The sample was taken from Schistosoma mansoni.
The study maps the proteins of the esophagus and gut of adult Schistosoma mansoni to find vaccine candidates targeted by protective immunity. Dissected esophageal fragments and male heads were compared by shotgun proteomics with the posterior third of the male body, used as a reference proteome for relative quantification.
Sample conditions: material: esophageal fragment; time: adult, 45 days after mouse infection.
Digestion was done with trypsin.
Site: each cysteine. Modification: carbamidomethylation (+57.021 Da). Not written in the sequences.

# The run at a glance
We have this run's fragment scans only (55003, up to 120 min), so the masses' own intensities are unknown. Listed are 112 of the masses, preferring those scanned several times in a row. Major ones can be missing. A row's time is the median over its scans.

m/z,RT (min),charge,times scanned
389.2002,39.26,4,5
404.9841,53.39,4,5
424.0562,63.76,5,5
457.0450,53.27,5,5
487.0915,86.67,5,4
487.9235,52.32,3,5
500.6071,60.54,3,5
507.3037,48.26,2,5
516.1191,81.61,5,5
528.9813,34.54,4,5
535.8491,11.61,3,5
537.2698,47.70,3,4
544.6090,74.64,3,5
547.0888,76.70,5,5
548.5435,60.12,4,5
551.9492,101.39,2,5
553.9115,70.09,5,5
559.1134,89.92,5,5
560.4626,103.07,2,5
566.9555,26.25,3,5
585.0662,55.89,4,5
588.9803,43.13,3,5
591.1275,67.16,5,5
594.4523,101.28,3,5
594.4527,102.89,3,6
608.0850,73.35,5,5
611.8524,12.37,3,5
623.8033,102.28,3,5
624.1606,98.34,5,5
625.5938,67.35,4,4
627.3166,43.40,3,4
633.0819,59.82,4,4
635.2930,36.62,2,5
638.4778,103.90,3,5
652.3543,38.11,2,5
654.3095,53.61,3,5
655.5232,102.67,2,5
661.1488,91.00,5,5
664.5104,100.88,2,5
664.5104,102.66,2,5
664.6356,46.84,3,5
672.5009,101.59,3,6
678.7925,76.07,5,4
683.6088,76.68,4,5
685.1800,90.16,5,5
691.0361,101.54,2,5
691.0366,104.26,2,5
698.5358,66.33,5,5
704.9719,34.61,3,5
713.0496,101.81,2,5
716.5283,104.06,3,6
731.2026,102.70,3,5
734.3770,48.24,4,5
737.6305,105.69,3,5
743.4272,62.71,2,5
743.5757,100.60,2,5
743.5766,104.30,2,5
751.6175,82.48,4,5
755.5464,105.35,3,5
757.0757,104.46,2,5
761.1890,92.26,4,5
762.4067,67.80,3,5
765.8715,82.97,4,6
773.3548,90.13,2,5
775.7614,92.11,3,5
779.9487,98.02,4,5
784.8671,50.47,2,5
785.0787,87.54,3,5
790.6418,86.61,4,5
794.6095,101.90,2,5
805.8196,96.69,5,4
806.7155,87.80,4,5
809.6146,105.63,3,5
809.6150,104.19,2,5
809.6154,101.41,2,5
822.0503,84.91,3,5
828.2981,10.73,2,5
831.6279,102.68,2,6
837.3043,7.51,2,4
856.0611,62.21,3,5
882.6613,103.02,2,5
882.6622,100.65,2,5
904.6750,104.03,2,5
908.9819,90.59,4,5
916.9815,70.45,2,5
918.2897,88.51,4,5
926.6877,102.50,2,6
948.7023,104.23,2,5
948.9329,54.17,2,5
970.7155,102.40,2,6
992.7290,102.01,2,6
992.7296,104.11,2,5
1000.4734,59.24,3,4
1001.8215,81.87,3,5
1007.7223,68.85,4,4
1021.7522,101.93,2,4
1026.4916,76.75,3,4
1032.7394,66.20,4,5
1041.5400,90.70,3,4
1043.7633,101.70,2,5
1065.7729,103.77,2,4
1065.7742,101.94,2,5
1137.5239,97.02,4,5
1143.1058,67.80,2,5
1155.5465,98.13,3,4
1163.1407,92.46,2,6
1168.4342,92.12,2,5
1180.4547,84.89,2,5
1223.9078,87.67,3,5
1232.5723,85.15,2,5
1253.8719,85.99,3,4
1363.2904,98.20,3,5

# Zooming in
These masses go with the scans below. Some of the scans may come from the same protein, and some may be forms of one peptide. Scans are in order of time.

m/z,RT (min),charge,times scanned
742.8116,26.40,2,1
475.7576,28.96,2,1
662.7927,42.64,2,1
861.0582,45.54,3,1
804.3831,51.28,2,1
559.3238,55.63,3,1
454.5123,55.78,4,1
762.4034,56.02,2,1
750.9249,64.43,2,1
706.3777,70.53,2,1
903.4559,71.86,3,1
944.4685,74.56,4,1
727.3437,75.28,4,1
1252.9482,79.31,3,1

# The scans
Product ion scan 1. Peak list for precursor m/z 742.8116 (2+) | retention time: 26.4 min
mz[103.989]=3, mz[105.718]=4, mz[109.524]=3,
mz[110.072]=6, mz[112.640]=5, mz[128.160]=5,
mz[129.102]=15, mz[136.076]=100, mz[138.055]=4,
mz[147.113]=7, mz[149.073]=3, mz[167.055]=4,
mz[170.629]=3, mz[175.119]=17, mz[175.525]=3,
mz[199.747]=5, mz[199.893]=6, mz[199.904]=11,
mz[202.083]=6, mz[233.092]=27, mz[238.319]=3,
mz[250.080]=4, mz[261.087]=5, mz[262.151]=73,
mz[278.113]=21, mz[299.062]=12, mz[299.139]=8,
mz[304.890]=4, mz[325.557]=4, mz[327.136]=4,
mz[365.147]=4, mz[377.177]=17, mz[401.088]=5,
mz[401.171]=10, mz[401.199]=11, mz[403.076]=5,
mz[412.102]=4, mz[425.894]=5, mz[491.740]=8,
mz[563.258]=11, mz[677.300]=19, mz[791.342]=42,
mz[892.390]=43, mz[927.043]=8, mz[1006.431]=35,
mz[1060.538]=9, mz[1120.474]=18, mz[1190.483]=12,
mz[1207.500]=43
Best match: YNSNNTNNWDSR
Estimated confidence: 99%
Source protein: SHSP domain-containing protein (A0A3Q0KMU8)
Peak annotations:
- 136.076: imm. Y
- 262.151: y2
- 892.390: y7
- 1207.500: y10
- 791.342: y6
- 1006.431: y8
- 278.113: b2
- 677.300: y5
- 1120.474: y9
- 377.177: y3
- 175.119: y1
- 1190.483: y10-NH3
- 563.258: y4
- 202.083: NS internal
- 261.087: b2-NH3
- 365.147: b3

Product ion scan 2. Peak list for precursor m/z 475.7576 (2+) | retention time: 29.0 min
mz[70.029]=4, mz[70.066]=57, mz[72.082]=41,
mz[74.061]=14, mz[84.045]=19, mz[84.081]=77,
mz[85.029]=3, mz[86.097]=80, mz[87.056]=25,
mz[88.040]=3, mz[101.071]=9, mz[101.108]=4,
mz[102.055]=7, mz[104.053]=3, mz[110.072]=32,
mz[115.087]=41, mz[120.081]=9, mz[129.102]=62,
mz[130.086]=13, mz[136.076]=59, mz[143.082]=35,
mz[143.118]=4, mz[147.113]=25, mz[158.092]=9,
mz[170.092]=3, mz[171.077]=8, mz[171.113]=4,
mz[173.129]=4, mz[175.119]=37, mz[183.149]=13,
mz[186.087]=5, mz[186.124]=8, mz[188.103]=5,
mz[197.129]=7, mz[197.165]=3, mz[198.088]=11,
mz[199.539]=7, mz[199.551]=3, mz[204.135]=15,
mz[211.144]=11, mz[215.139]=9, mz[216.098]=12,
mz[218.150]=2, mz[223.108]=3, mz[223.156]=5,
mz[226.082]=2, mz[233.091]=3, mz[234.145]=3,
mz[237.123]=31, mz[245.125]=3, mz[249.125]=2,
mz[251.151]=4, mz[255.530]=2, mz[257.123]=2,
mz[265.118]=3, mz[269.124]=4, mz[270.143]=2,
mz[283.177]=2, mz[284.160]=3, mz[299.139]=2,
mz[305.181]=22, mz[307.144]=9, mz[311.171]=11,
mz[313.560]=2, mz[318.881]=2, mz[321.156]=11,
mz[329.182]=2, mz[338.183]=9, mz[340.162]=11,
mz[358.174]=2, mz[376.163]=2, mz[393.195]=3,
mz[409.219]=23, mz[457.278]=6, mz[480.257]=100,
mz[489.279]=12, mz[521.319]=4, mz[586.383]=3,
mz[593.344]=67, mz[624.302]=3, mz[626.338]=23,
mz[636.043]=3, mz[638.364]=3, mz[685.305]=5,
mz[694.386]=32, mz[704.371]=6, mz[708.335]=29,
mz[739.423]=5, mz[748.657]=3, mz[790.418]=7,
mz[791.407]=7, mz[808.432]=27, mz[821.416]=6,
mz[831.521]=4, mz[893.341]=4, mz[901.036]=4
Best match: AANTLAAYR
Estimated confidence: 99%
Source protein: Sec24-related C, d (G4VKC5)
Peak annotations:
- 480.257: y4
- 86.097: imm. L/I
- 593.344: y5
- 136.076: imm. Y
- 115.087: a2
- 175.119: y1
- 143.082: b2
- 694.386: y6
- 808.432: y7
- 87.056: imm. N
- 409.219: y3
- 74.061: imm. T
- 216.098: NT internal
- 321.156: y2-NH3
- 311.171: NTL-H2O internal
- 340.162: b4-H2O
- 198.088: NT-H2O internal
- 338.183: y2
- 158.092: y1-NH3
- 215.139: TL internal
- 790.418: y7-H2O
- 791.407: y7-NH3
- 197.129: TL-H2O internal
- 186.087: AN internal
- 188.103: NT-CO internal
- 257.123: b3
- 358.174: b4
- 329.182: NTL internal

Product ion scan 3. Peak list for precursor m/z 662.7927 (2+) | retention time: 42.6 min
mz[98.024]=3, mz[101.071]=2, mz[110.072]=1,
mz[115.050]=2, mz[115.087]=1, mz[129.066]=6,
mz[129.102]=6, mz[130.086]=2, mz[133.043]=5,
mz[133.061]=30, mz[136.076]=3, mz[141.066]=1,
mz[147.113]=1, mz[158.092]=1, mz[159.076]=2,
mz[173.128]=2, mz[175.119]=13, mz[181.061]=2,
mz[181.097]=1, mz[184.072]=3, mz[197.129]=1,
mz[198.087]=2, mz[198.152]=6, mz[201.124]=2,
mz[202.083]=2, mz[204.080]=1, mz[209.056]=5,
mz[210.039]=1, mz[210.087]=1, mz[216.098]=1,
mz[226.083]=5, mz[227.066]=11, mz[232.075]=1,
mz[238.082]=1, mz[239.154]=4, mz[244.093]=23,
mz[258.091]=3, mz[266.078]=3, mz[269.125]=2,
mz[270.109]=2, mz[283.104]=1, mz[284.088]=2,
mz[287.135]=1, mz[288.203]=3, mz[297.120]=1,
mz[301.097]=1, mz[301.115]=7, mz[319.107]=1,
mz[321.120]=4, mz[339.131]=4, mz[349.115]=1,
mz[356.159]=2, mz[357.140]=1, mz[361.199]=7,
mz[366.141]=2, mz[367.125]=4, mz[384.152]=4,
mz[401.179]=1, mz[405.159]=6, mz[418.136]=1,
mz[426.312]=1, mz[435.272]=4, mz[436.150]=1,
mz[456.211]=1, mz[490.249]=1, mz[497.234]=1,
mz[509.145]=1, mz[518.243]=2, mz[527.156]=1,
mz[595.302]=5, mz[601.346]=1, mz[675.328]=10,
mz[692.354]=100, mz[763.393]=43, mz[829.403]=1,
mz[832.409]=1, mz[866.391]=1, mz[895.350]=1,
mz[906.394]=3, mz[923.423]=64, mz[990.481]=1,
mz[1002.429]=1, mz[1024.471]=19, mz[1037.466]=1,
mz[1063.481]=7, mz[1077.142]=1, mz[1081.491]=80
Best match: DQGTCAPCFIR
Estimated confidence: 99%
Source protein: Sec24-related C, d (G4VKC5)
Peak annotations:
- 692.354: y5
- 1081.491: y9
- 923.423: y7
- 763.393: y6
- 244.093: b2
- 1024.471: y8
- 175.119: y1
- 227.066: b2-NH3
- 675.328: y5-NH3
- 301.115: b3
- 1063.481: y9-H2O
- 405.159: PCF internal
- 226.083: b2-H2O
- 133.043: imm. C(cam)
- 595.302: y4
- 435.272: y3
- 384.152: b4-H2O
- 288.203: y2
- 906.394: y7-NH3
- 258.091: PC internal
- 101.071: imm. Q
- 518.243: PCFI internal
- 284.088: b3-NH3
- 269.125: QGT-H2O internal
- 159.076: GT internal
- 319.107: GTC internal
- 158.092: y1-NH3
- 301.097: GTC-H2O internal
- 216.098: a2
- 141.066: GT-H2O internal
- 232.075: CA internal
- 287.135: QGT internal
- 283.104: b3-H2O
- 204.080: CA-CO internal

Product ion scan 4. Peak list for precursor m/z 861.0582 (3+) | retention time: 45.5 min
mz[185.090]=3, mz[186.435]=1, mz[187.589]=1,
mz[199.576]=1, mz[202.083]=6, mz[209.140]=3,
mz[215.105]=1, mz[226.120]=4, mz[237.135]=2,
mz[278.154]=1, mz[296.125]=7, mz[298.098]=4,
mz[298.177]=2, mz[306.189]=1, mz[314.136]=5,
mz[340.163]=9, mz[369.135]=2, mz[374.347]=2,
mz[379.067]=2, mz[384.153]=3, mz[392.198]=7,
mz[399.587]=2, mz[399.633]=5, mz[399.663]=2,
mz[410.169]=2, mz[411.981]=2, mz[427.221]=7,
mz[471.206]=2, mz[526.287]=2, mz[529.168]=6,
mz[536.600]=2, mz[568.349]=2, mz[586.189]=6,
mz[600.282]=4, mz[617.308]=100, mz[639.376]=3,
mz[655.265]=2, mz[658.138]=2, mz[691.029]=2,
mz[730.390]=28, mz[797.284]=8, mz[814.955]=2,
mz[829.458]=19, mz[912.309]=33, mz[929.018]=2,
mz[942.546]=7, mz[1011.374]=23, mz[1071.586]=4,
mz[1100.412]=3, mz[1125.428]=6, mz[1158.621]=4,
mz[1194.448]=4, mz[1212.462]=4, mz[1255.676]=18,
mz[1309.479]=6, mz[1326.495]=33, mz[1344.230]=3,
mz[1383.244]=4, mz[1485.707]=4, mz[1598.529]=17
Best match: HCACGPNDVNSNPSELVLPQNMK
Estimated confidence: 99%
Source protein: Sec24-related C, d (G4VKC5)
Peak annotations:
- 617.308: y5
- 1326.495: b12
- 912.309: b8
- 730.390: y6
- 1011.374: b9
- 829.458: y7
- 1255.676: y11
- 340.163: PQN internal
- 797.284: b7
- 942.546: y8
- 427.221: PSEL internal
- 392.198: y3
- 296.125: PSE-H2O internal
- 529.168: b4
- 202.083: NS internal
- 1125.428: b10
- 586.189: b5
- 1309.479: b12-NH3
- 314.136: PSE internal
- 600.282: y5-NH3
- 298.098: b2
- 1194.448: b11-H2O
- 1158.621: y10
- 1212.462: b11
- 226.120: PQ internal
- 1071.586: y9
- 384.153: GPND internal
- 639.376: PSELVL internal
- 369.135: b3
- 526.287: PSELV internal
- 471.206: PQNM internal
- 278.154: y2
- 215.105: DV internal

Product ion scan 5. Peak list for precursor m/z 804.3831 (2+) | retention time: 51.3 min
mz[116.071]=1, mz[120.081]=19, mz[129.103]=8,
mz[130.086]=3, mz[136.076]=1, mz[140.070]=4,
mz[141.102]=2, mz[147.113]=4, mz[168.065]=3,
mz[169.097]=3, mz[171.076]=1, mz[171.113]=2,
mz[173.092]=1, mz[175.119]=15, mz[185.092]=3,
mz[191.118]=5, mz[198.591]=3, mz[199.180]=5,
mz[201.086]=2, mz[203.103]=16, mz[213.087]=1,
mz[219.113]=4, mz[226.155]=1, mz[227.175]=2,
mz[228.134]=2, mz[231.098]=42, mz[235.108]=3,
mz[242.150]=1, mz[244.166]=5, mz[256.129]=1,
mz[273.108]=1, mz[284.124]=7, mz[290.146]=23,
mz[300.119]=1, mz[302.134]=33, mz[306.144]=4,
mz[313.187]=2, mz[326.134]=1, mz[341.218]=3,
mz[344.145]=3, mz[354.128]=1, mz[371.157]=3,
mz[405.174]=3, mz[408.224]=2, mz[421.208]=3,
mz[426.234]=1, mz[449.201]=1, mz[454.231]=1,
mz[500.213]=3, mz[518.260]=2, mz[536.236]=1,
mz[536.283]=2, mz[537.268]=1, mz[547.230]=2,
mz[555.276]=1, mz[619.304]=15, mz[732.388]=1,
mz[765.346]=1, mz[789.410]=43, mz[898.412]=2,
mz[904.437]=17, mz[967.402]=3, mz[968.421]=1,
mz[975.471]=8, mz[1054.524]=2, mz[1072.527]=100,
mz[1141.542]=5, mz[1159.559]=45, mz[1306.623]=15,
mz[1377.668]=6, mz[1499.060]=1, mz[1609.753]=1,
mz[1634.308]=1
Best match: TEAFSPADGITIDDR
Estimated confidence: 99%
Source protein: Sec24-related C, d (G4VKC5)
Peak annotations:
- 1072.527: y10
- 1159.559: y11
- 789.410: y7
- 231.098: b2
- 302.134: b3
- 290.146: y2
- 120.081: imm. F
- 904.437: y8
- 203.103: a2
- 619.304: y5
- 1306.623: y12
- 175.119: y1
- 975.471: y9
- 284.124: b3-H2O
- 1377.668: y13
- 1141.542: y11-H2O
- 191.118: AF-CO internal
- 306.144: AFS internal
- 219.113: AF internal
- 371.157: SPAD internal
- 344.145: IDD internal
- 421.208: a4
- 169.097: PA internal
- 235.108: FS internal
- 405.174: y3
- 185.092: SP internal
- 518.260: y4
- 171.113: GI internal
- 201.086: EA internal
- 141.102: PA-CO internal
- 1054.524: y10-H2O
- 454.231: PADGI internal
- 256.129: SPA internal
- 555.276: PADGIT internal
- 536.236: b5
- 213.087: b2-H2O
- 449.201: b4
- 732.388: y6
- 173.092: EA-CO internal

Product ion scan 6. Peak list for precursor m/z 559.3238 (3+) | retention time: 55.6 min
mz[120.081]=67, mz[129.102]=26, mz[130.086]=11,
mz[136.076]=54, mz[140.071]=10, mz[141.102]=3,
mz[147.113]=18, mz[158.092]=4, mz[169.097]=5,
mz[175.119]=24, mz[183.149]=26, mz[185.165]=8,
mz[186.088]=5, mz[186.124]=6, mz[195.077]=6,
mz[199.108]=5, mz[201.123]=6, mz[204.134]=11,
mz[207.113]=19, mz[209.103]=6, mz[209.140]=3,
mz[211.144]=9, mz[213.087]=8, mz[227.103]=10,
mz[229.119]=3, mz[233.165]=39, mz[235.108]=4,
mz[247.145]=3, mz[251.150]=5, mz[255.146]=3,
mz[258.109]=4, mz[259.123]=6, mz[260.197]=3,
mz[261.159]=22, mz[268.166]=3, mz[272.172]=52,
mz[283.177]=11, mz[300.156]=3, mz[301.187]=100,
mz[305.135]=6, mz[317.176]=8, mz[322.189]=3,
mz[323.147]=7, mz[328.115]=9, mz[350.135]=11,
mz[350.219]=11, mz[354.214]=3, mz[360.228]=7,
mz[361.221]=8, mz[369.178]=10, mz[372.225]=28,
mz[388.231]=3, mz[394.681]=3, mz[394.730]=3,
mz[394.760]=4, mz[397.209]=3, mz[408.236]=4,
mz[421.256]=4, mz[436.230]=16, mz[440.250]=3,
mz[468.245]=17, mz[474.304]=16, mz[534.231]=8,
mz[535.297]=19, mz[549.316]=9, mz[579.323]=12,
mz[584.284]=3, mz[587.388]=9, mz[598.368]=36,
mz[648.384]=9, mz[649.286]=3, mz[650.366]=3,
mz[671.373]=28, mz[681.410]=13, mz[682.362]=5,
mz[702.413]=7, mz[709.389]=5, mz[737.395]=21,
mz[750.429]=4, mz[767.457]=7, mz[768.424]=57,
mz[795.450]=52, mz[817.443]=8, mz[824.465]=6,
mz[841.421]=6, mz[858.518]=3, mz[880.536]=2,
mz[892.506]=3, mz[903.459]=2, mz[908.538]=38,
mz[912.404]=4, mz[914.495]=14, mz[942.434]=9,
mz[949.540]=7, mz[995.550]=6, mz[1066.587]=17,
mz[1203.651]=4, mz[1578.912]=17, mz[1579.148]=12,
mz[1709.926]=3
Best match: LFVIHANLPIGEAPGK
Estimated confidence: 99%
Source protein: Sec24-related C, d (G4VKC5)
Peak annotations:
- 301.187: y3
- 120.081: imm. F
- 768.424: y8
- 795.450: b7
- 233.165: a2
- 908.538: b8
- 671.373: y7
- 372.225: y4
- 183.149: LP-CO internal
- 129.102: y1-H2O
- 261.159: b2
- 147.113: y1
- 1066.587: y11
- 468.245: PIGEA internal
- 436.230: IHAN internal
- 681.410: b6
- 204.134: y2
- 350.219: VIH internal
- 130.086: y1-NH3
- 283.177: y3-H2O
- 211.144: LP internal
- 323.147: HAN internal
- 767.457: a7
- 360.228: b3
- 209.103: HA internal
- 995.550: y10
- 186.124: y2-H2O
- 186.088: AN internal
- 169.097: AP internal
- 251.150: IH internal
- 258.109: GEA internal
- 158.092: AN-CO internal
- 1203.651: y12
- 421.256: VIHA internal
- 397.209: PIGE internal
- 300.156: IGE internal
- 268.166: PIG internal
- 354.214: y4-H2O
- 141.102: AP-CO internal
- 247.145: FV internal
- 322.189: IHA internal
- 880.536: a8

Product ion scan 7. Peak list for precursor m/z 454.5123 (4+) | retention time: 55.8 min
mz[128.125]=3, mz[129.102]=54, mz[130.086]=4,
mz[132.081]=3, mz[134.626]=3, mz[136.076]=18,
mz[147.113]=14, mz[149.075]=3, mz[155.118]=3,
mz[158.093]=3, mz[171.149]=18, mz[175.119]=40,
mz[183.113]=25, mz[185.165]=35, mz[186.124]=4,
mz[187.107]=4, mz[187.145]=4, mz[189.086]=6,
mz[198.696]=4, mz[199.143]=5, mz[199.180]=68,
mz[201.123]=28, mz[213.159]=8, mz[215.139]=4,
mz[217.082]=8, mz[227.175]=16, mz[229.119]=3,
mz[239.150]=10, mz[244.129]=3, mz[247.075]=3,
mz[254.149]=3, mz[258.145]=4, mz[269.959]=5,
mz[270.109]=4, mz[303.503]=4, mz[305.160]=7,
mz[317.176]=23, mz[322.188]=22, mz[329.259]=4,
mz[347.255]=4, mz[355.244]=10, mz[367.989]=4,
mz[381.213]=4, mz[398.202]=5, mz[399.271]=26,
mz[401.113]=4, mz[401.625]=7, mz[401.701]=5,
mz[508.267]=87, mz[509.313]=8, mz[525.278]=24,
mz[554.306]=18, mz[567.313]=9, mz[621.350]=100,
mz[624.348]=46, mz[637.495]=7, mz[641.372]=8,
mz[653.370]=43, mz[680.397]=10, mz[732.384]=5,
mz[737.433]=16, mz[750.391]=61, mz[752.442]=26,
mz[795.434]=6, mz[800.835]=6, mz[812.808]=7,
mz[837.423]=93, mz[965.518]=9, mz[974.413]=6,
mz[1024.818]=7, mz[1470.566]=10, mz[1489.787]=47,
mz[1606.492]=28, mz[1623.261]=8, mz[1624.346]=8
Best match: LLVVRPGDKSELWFR
Estimated confidence: 99%
Source protein: Sec24-related C, d (G4VKC5)
Peak annotations:
- 621.350: y4
- 837.423: y6
- 508.267: y3
- 199.180: a2
- 750.391: y5
- 1489.787: y12
- 175.119: y1
- 185.165: LV-CO internal
- 322.188: y2
- 171.149: VV-CO internal
- 227.175: b2
- 355.244: VVR internal
- 965.518: y7
- 217.082: SE internal
- 213.159: LV internal
- 305.160: y2-NH3
- 189.086: SE-CO internal
- 732.384: y5-H2O
- 398.202: PGDK internal
- 199.143: VV internal
- 270.109: PGD internal
- 158.093: y1-NH3
- 244.129: DK internal

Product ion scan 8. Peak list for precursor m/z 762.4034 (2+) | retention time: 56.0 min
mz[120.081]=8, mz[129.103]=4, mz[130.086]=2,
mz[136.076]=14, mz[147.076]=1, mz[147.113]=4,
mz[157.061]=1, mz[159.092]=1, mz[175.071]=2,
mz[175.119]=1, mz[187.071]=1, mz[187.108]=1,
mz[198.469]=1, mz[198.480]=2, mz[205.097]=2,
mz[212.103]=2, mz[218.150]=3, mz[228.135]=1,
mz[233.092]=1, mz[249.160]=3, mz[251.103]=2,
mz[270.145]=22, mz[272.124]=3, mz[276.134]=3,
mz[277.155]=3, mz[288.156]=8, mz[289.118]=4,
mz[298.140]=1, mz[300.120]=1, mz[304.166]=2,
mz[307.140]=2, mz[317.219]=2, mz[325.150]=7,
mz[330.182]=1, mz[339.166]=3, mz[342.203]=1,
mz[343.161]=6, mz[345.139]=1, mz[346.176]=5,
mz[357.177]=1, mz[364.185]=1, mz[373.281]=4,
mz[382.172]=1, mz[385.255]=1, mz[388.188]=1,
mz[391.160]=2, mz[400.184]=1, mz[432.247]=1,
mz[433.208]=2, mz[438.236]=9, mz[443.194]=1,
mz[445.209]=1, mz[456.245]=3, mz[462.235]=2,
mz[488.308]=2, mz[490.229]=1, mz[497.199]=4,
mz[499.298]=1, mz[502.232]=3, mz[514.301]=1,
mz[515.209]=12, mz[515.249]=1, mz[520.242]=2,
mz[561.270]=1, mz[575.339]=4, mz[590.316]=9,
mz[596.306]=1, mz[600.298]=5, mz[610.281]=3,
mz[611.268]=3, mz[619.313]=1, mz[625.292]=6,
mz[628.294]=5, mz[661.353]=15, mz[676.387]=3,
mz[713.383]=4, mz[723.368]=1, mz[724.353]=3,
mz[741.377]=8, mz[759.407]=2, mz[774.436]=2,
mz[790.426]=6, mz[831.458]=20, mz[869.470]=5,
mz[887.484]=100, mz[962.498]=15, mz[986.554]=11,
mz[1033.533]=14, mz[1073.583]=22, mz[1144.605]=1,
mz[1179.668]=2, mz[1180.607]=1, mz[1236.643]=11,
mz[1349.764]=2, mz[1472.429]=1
Best match: SSLYSVPNTSDLLK
Estimated confidence: 99%
Source protein: Sec24-related C, d (G4VKC5)
Peak annotations:
- 887.484: y8
- 1073.583: y10
- 270.145: b3-H2O
- 136.076: imm. Y
- 515.209: PNTSD internal
- 1236.643: y11
- 986.554: y9
- 288.156: b3
- 790.426: y7
- 628.294: PNTSDL internal
- 869.470: y8-H2O
- 346.176: SLY-H2O internal
- 575.339: y5
- 147.113: y1
- 373.281: y3
- 129.103: y1-H2O
- 676.387: y6
- 277.155: LY internal
- 249.160: LY-CO internal
- 175.071: b2
- 130.086: y1-NH3
- 212.103: PN internal
- 433.208: b4-H2O
- 251.103: YS internal
- 488.308: y4
- 520.242: b5-H2O
- 619.313: b6-H2O
- 364.185: SLY internal
- 400.184: PNTS internal
- 147.076: a2
- 342.203: DLL internal
- 187.108: SV internal
- 157.061: b2-H2O
- 233.092: YS-H2O internal

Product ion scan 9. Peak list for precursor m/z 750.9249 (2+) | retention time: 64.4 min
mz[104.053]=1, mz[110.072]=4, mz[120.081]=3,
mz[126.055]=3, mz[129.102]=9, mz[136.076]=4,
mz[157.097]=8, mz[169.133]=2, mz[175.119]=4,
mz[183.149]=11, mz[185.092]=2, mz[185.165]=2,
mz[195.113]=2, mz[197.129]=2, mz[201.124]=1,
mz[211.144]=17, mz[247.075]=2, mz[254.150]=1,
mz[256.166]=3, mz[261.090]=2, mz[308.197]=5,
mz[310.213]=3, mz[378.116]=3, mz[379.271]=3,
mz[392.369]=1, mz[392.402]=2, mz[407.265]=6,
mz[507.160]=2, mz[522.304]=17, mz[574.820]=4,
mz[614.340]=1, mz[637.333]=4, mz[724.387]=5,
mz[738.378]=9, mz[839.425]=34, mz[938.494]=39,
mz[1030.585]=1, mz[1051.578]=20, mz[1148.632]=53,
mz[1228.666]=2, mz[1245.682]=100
Best match: GVVPPLVTTDFISR
Estimated confidence: 99%
Source protein: Sec24-related C, d (G4VKC5)
Peak annotations:
- 1245.682: y11
- 1148.632: y10
- 938.494: y8
- 839.425: y7
- 1051.578: y9
- 211.144: PL internal
- 522.304: y4
- 183.149: PL-CO internal
- 129.102: a2
- 738.378: y6
- 157.097: b2
- 407.265: VPPL internal
- 308.197: PPL internal
- 175.119: y1
- 574.820: y10 2+
- 637.333: y5
- 310.213: PLV internal
- 120.081: imm. F
- 256.166: b3
- 169.133: VP-CO internal
- 197.129: VP internal
- 1228.666: y11-NH3
- 195.113: PP internal
- 614.340: y11-H2O 2+
- 201.124: VT internal

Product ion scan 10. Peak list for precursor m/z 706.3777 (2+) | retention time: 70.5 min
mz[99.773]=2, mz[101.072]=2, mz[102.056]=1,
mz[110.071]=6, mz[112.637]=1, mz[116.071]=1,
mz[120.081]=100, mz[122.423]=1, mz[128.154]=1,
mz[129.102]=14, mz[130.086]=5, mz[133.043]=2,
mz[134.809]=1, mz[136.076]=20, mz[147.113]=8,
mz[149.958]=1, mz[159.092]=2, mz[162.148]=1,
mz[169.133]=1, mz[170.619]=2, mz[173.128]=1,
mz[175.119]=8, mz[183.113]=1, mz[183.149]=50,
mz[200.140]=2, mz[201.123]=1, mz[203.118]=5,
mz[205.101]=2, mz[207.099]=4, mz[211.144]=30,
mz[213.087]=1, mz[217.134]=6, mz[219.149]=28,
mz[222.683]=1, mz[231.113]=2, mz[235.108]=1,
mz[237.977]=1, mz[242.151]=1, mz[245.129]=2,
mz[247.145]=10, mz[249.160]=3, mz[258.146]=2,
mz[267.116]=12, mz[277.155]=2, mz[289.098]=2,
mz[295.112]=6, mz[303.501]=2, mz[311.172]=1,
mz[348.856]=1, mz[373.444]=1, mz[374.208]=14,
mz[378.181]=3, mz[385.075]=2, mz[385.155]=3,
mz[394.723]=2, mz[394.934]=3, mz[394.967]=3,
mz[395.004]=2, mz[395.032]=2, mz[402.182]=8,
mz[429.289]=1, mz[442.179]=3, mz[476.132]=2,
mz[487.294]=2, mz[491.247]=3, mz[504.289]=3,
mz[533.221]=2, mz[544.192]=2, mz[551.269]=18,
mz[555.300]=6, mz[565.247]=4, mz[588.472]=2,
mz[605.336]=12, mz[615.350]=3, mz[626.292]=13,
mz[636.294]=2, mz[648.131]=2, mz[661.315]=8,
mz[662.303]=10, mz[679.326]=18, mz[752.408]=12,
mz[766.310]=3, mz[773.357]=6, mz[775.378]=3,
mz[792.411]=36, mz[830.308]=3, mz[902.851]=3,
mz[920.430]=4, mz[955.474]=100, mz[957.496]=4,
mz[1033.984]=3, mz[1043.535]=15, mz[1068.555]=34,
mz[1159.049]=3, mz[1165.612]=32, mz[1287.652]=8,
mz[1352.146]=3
Best match: VFPLYIQCLMK
Estimated confidence: 99%
Source protein: Sec24-related C, d (G4VKC5)
Peak annotations:
- 955.474: y7
- 120.081: imm. F
- 183.149: PL-CO internal
- 792.411: y6
- 1068.555: y8
- 1165.612: y9
- 211.144: PL internal
- 219.149: a2
- 136.076: imm. Y
- 551.269: y4
- 679.326: y5
- 129.102: y1-H2O
- 374.208: y3-NH3
- 662.303: y5-NH3
- 247.145: b2
- 147.113: y1
- 402.182: IQC internal
- 217.134: FP-CO internal
- 130.086: y1-NH3
- 565.247: YIQC internal
- 615.350: PLYIQ internal
- 249.160: LY-CO internal
- 775.378: y6-NH3
- 133.043: imm. C(cam)
- 289.098: QC internal
- 101.072: imm. Q
- 533.221: QCLM internal
- 245.129: FP internal
- 487.294: PLYI internal
- 277.155: LY internal
- 242.151: IQ internal
Likely also present: M[+15.9949]FFGTDDPFSGFFTSGGKR/3 at m/z 706.32, with y1 175.119, b2 295.112, b3 442.179, y5 504.289, y6 605.336, y7 752.408, b7 830.308, y12 1287.652

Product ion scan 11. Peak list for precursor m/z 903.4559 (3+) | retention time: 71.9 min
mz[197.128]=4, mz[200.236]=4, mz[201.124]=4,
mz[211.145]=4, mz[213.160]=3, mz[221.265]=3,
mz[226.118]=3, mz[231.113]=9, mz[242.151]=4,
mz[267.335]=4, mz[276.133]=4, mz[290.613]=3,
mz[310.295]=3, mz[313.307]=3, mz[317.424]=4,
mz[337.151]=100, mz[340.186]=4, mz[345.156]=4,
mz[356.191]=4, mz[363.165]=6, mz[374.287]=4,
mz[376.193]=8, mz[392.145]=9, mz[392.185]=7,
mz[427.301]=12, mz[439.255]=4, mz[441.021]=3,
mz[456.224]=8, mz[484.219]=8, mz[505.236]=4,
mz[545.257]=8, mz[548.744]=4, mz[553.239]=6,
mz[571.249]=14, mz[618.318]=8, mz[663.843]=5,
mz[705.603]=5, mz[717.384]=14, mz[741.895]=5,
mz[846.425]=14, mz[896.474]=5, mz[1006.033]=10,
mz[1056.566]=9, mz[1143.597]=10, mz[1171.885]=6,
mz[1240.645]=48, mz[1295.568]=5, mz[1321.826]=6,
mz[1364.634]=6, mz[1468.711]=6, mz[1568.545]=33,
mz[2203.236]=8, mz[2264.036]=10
Best match: [-17.0265]-QPQFSQSINADRLPSPIEVIESNR
Estimated confidence: 90%
Source protein: Sec24-related C, d (G4VKC5)
Peak annotations:
- 337.151: b3
- 1240.645: y11
- 846.425: y7
- 717.384: y6
- 571.249: b5
- 1143.597: y10
- 1056.566: y9
- 484.219: b4
- 376.193: y3
- 618.318: y5
- 456.224: a4
- 363.165: QFS internal
- 1468.711: b13
- 553.239: b5-H2O
- 896.474: y16-H2O 2+
- 276.133: QF internal
- 211.145: LP internal
- 439.255: PIEV internal
- 345.156: QFS-H2O internal
- 505.236: y4
- 340.186: PIE internal
- 201.124: SI internal
- 226.118: PQ internal
- 213.160: VI internal

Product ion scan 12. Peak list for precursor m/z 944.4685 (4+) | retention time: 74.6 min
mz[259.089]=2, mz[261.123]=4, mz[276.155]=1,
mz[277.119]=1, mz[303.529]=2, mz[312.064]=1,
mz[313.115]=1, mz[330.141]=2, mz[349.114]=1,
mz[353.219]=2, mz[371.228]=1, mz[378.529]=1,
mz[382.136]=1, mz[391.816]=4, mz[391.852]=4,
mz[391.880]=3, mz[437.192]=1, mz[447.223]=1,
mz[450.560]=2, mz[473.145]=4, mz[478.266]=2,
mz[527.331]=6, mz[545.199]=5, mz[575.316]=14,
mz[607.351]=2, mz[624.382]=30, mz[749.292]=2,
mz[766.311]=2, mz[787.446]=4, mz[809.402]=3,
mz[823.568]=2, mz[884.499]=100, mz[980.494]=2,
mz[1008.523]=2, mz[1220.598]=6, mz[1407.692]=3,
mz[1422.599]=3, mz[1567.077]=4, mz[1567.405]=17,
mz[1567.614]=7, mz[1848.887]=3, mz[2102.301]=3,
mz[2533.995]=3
Best match: QSNCYIYPHLYPIHDLSLNFEGDIPYPPAAIR selected as M+1
Estimated confidence: 60%
Source protein: Sec24-related C, d (G4VKC5), if the peptide is right
Peak annotations:
- 884.499: y8
- 624.382: y6
- 527.331: y5
- 261.123: YP internal
- 473.145: b4-NH3
- 787.446: y7
- 749.292: b6-NH3
- 330.141: b3
- 607.351: y6-NH3
- 353.219: PAAI internal
- 766.311: b6
- 277.119: FE internal
- 313.115: b3-NH3

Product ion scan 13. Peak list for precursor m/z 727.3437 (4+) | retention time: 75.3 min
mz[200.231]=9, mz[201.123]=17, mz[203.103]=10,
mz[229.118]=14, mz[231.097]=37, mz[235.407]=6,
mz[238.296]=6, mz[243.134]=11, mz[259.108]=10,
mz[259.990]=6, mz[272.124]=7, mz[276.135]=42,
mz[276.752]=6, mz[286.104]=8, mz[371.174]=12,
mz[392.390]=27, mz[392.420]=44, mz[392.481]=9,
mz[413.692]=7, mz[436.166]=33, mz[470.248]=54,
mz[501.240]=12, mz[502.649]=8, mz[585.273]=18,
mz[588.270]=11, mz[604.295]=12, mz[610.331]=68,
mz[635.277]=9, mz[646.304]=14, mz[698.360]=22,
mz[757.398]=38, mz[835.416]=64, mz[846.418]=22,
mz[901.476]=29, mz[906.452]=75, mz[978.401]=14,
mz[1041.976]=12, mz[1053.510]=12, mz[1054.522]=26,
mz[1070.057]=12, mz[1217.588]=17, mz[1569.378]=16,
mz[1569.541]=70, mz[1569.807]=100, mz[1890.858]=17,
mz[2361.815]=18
Best match: FQCPLCNGLTEVAAEYFAHLDHTGR
Estimated confidence: 90%
Source protein: Sec24-related C, d (G4VKC5)
Peak annotations:
- 906.452: y8
- 835.416: y7
- 470.248: y4
- 276.135: b2
- 436.166: b3
- 698.360: y6
- 585.273: y5
- 646.304: b5
- 371.174: CPL internal
- 1053.510: y9
- 259.108: b2-NH3
- 272.124: AAE internal

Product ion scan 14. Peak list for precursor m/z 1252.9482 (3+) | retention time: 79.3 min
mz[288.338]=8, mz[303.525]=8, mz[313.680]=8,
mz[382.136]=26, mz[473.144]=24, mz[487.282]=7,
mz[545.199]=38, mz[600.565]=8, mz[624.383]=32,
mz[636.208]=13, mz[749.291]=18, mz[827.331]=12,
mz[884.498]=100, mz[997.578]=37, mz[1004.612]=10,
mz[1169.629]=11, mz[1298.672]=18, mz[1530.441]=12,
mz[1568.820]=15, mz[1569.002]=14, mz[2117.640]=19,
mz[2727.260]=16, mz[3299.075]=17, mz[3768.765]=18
Best match: [-17.0265]-QSNCYIYPHLYPIHDLSLNFEGDIPYPPAAIR
Estimated confidence: 90%
Source protein: Sec24-related C, d (G4VKC5)
Peak annotations:
- 884.498: y8
- 997.578: y9
- 624.383: y6
- 473.144: b4
- 1298.672: y12
- 749.291: b6
- 636.208: b5
- 1169.629: y11

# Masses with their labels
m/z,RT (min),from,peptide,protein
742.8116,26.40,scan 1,YNSNNTNNWDSR,SHSP domain-containing protein (A0A3Q0KMU8)
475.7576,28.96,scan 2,AANTLAAYR,"Sec24-related C, d (G4VKC5)"
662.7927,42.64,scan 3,DQGTCAPCFIR,"Sec24-related C, d (G4VKC5)"
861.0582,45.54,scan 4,HCACGPNDVNSNPSELVLPQNMK,"Sec24-related C, d (G4VKC5)"
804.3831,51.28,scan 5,TEAFSPADGITIDDR,"Sec24-related C, d (G4VKC5)"
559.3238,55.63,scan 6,LFVIHANLPIGEAPGK,"Sec24-related C, d (G4VKC5)"
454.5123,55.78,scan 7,LLVVRPGDKSELWFR,"Sec24-related C, d (G4VKC5)"
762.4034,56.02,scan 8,SSLYSVPNTSDLLK,"Sec24-related C, d (G4VKC5)"
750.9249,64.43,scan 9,GVVPPLVTTDFISR,"Sec24-related C, d (G4VKC5)"
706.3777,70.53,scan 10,VFPLYIQCLMK,"Sec24-related C, d (G4VKC5)"
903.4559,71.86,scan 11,[-17.0265]-QPQFSQSINADRLPSPIEVIESNR,"Sec24-related C, d (G4VKC5)"
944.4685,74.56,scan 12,QSNCYIYPHLYPIHDLSLNFEGDIPYPPAAIR selected as M+1 (uncertain),"Sec24-related C, d (G4VKC5), if the peptide is right"
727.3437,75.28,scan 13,FQCPLCNGLTEVAAEYFAHLDHTGR,"Sec24-related C, d (G4VKC5)"
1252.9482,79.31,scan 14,[-17.0265]-QSNCYIYPHLYPIHDLSLNFEGDIPYPPAAIR,"Sec24-related C, d (G4VKC5)"

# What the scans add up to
- Scans 2, 3, 4, 5, 6, 7, 8, 9, 10, 11, 13 and 14: 12 peptides of Sec24-related C, d (G4VKC5). These scans cover residues 165-188, 201-239, 295-319, 515-530, 751-759, 761-809, 823-854 and 935-949 of its 980 residues. Scan 12 may belong here too.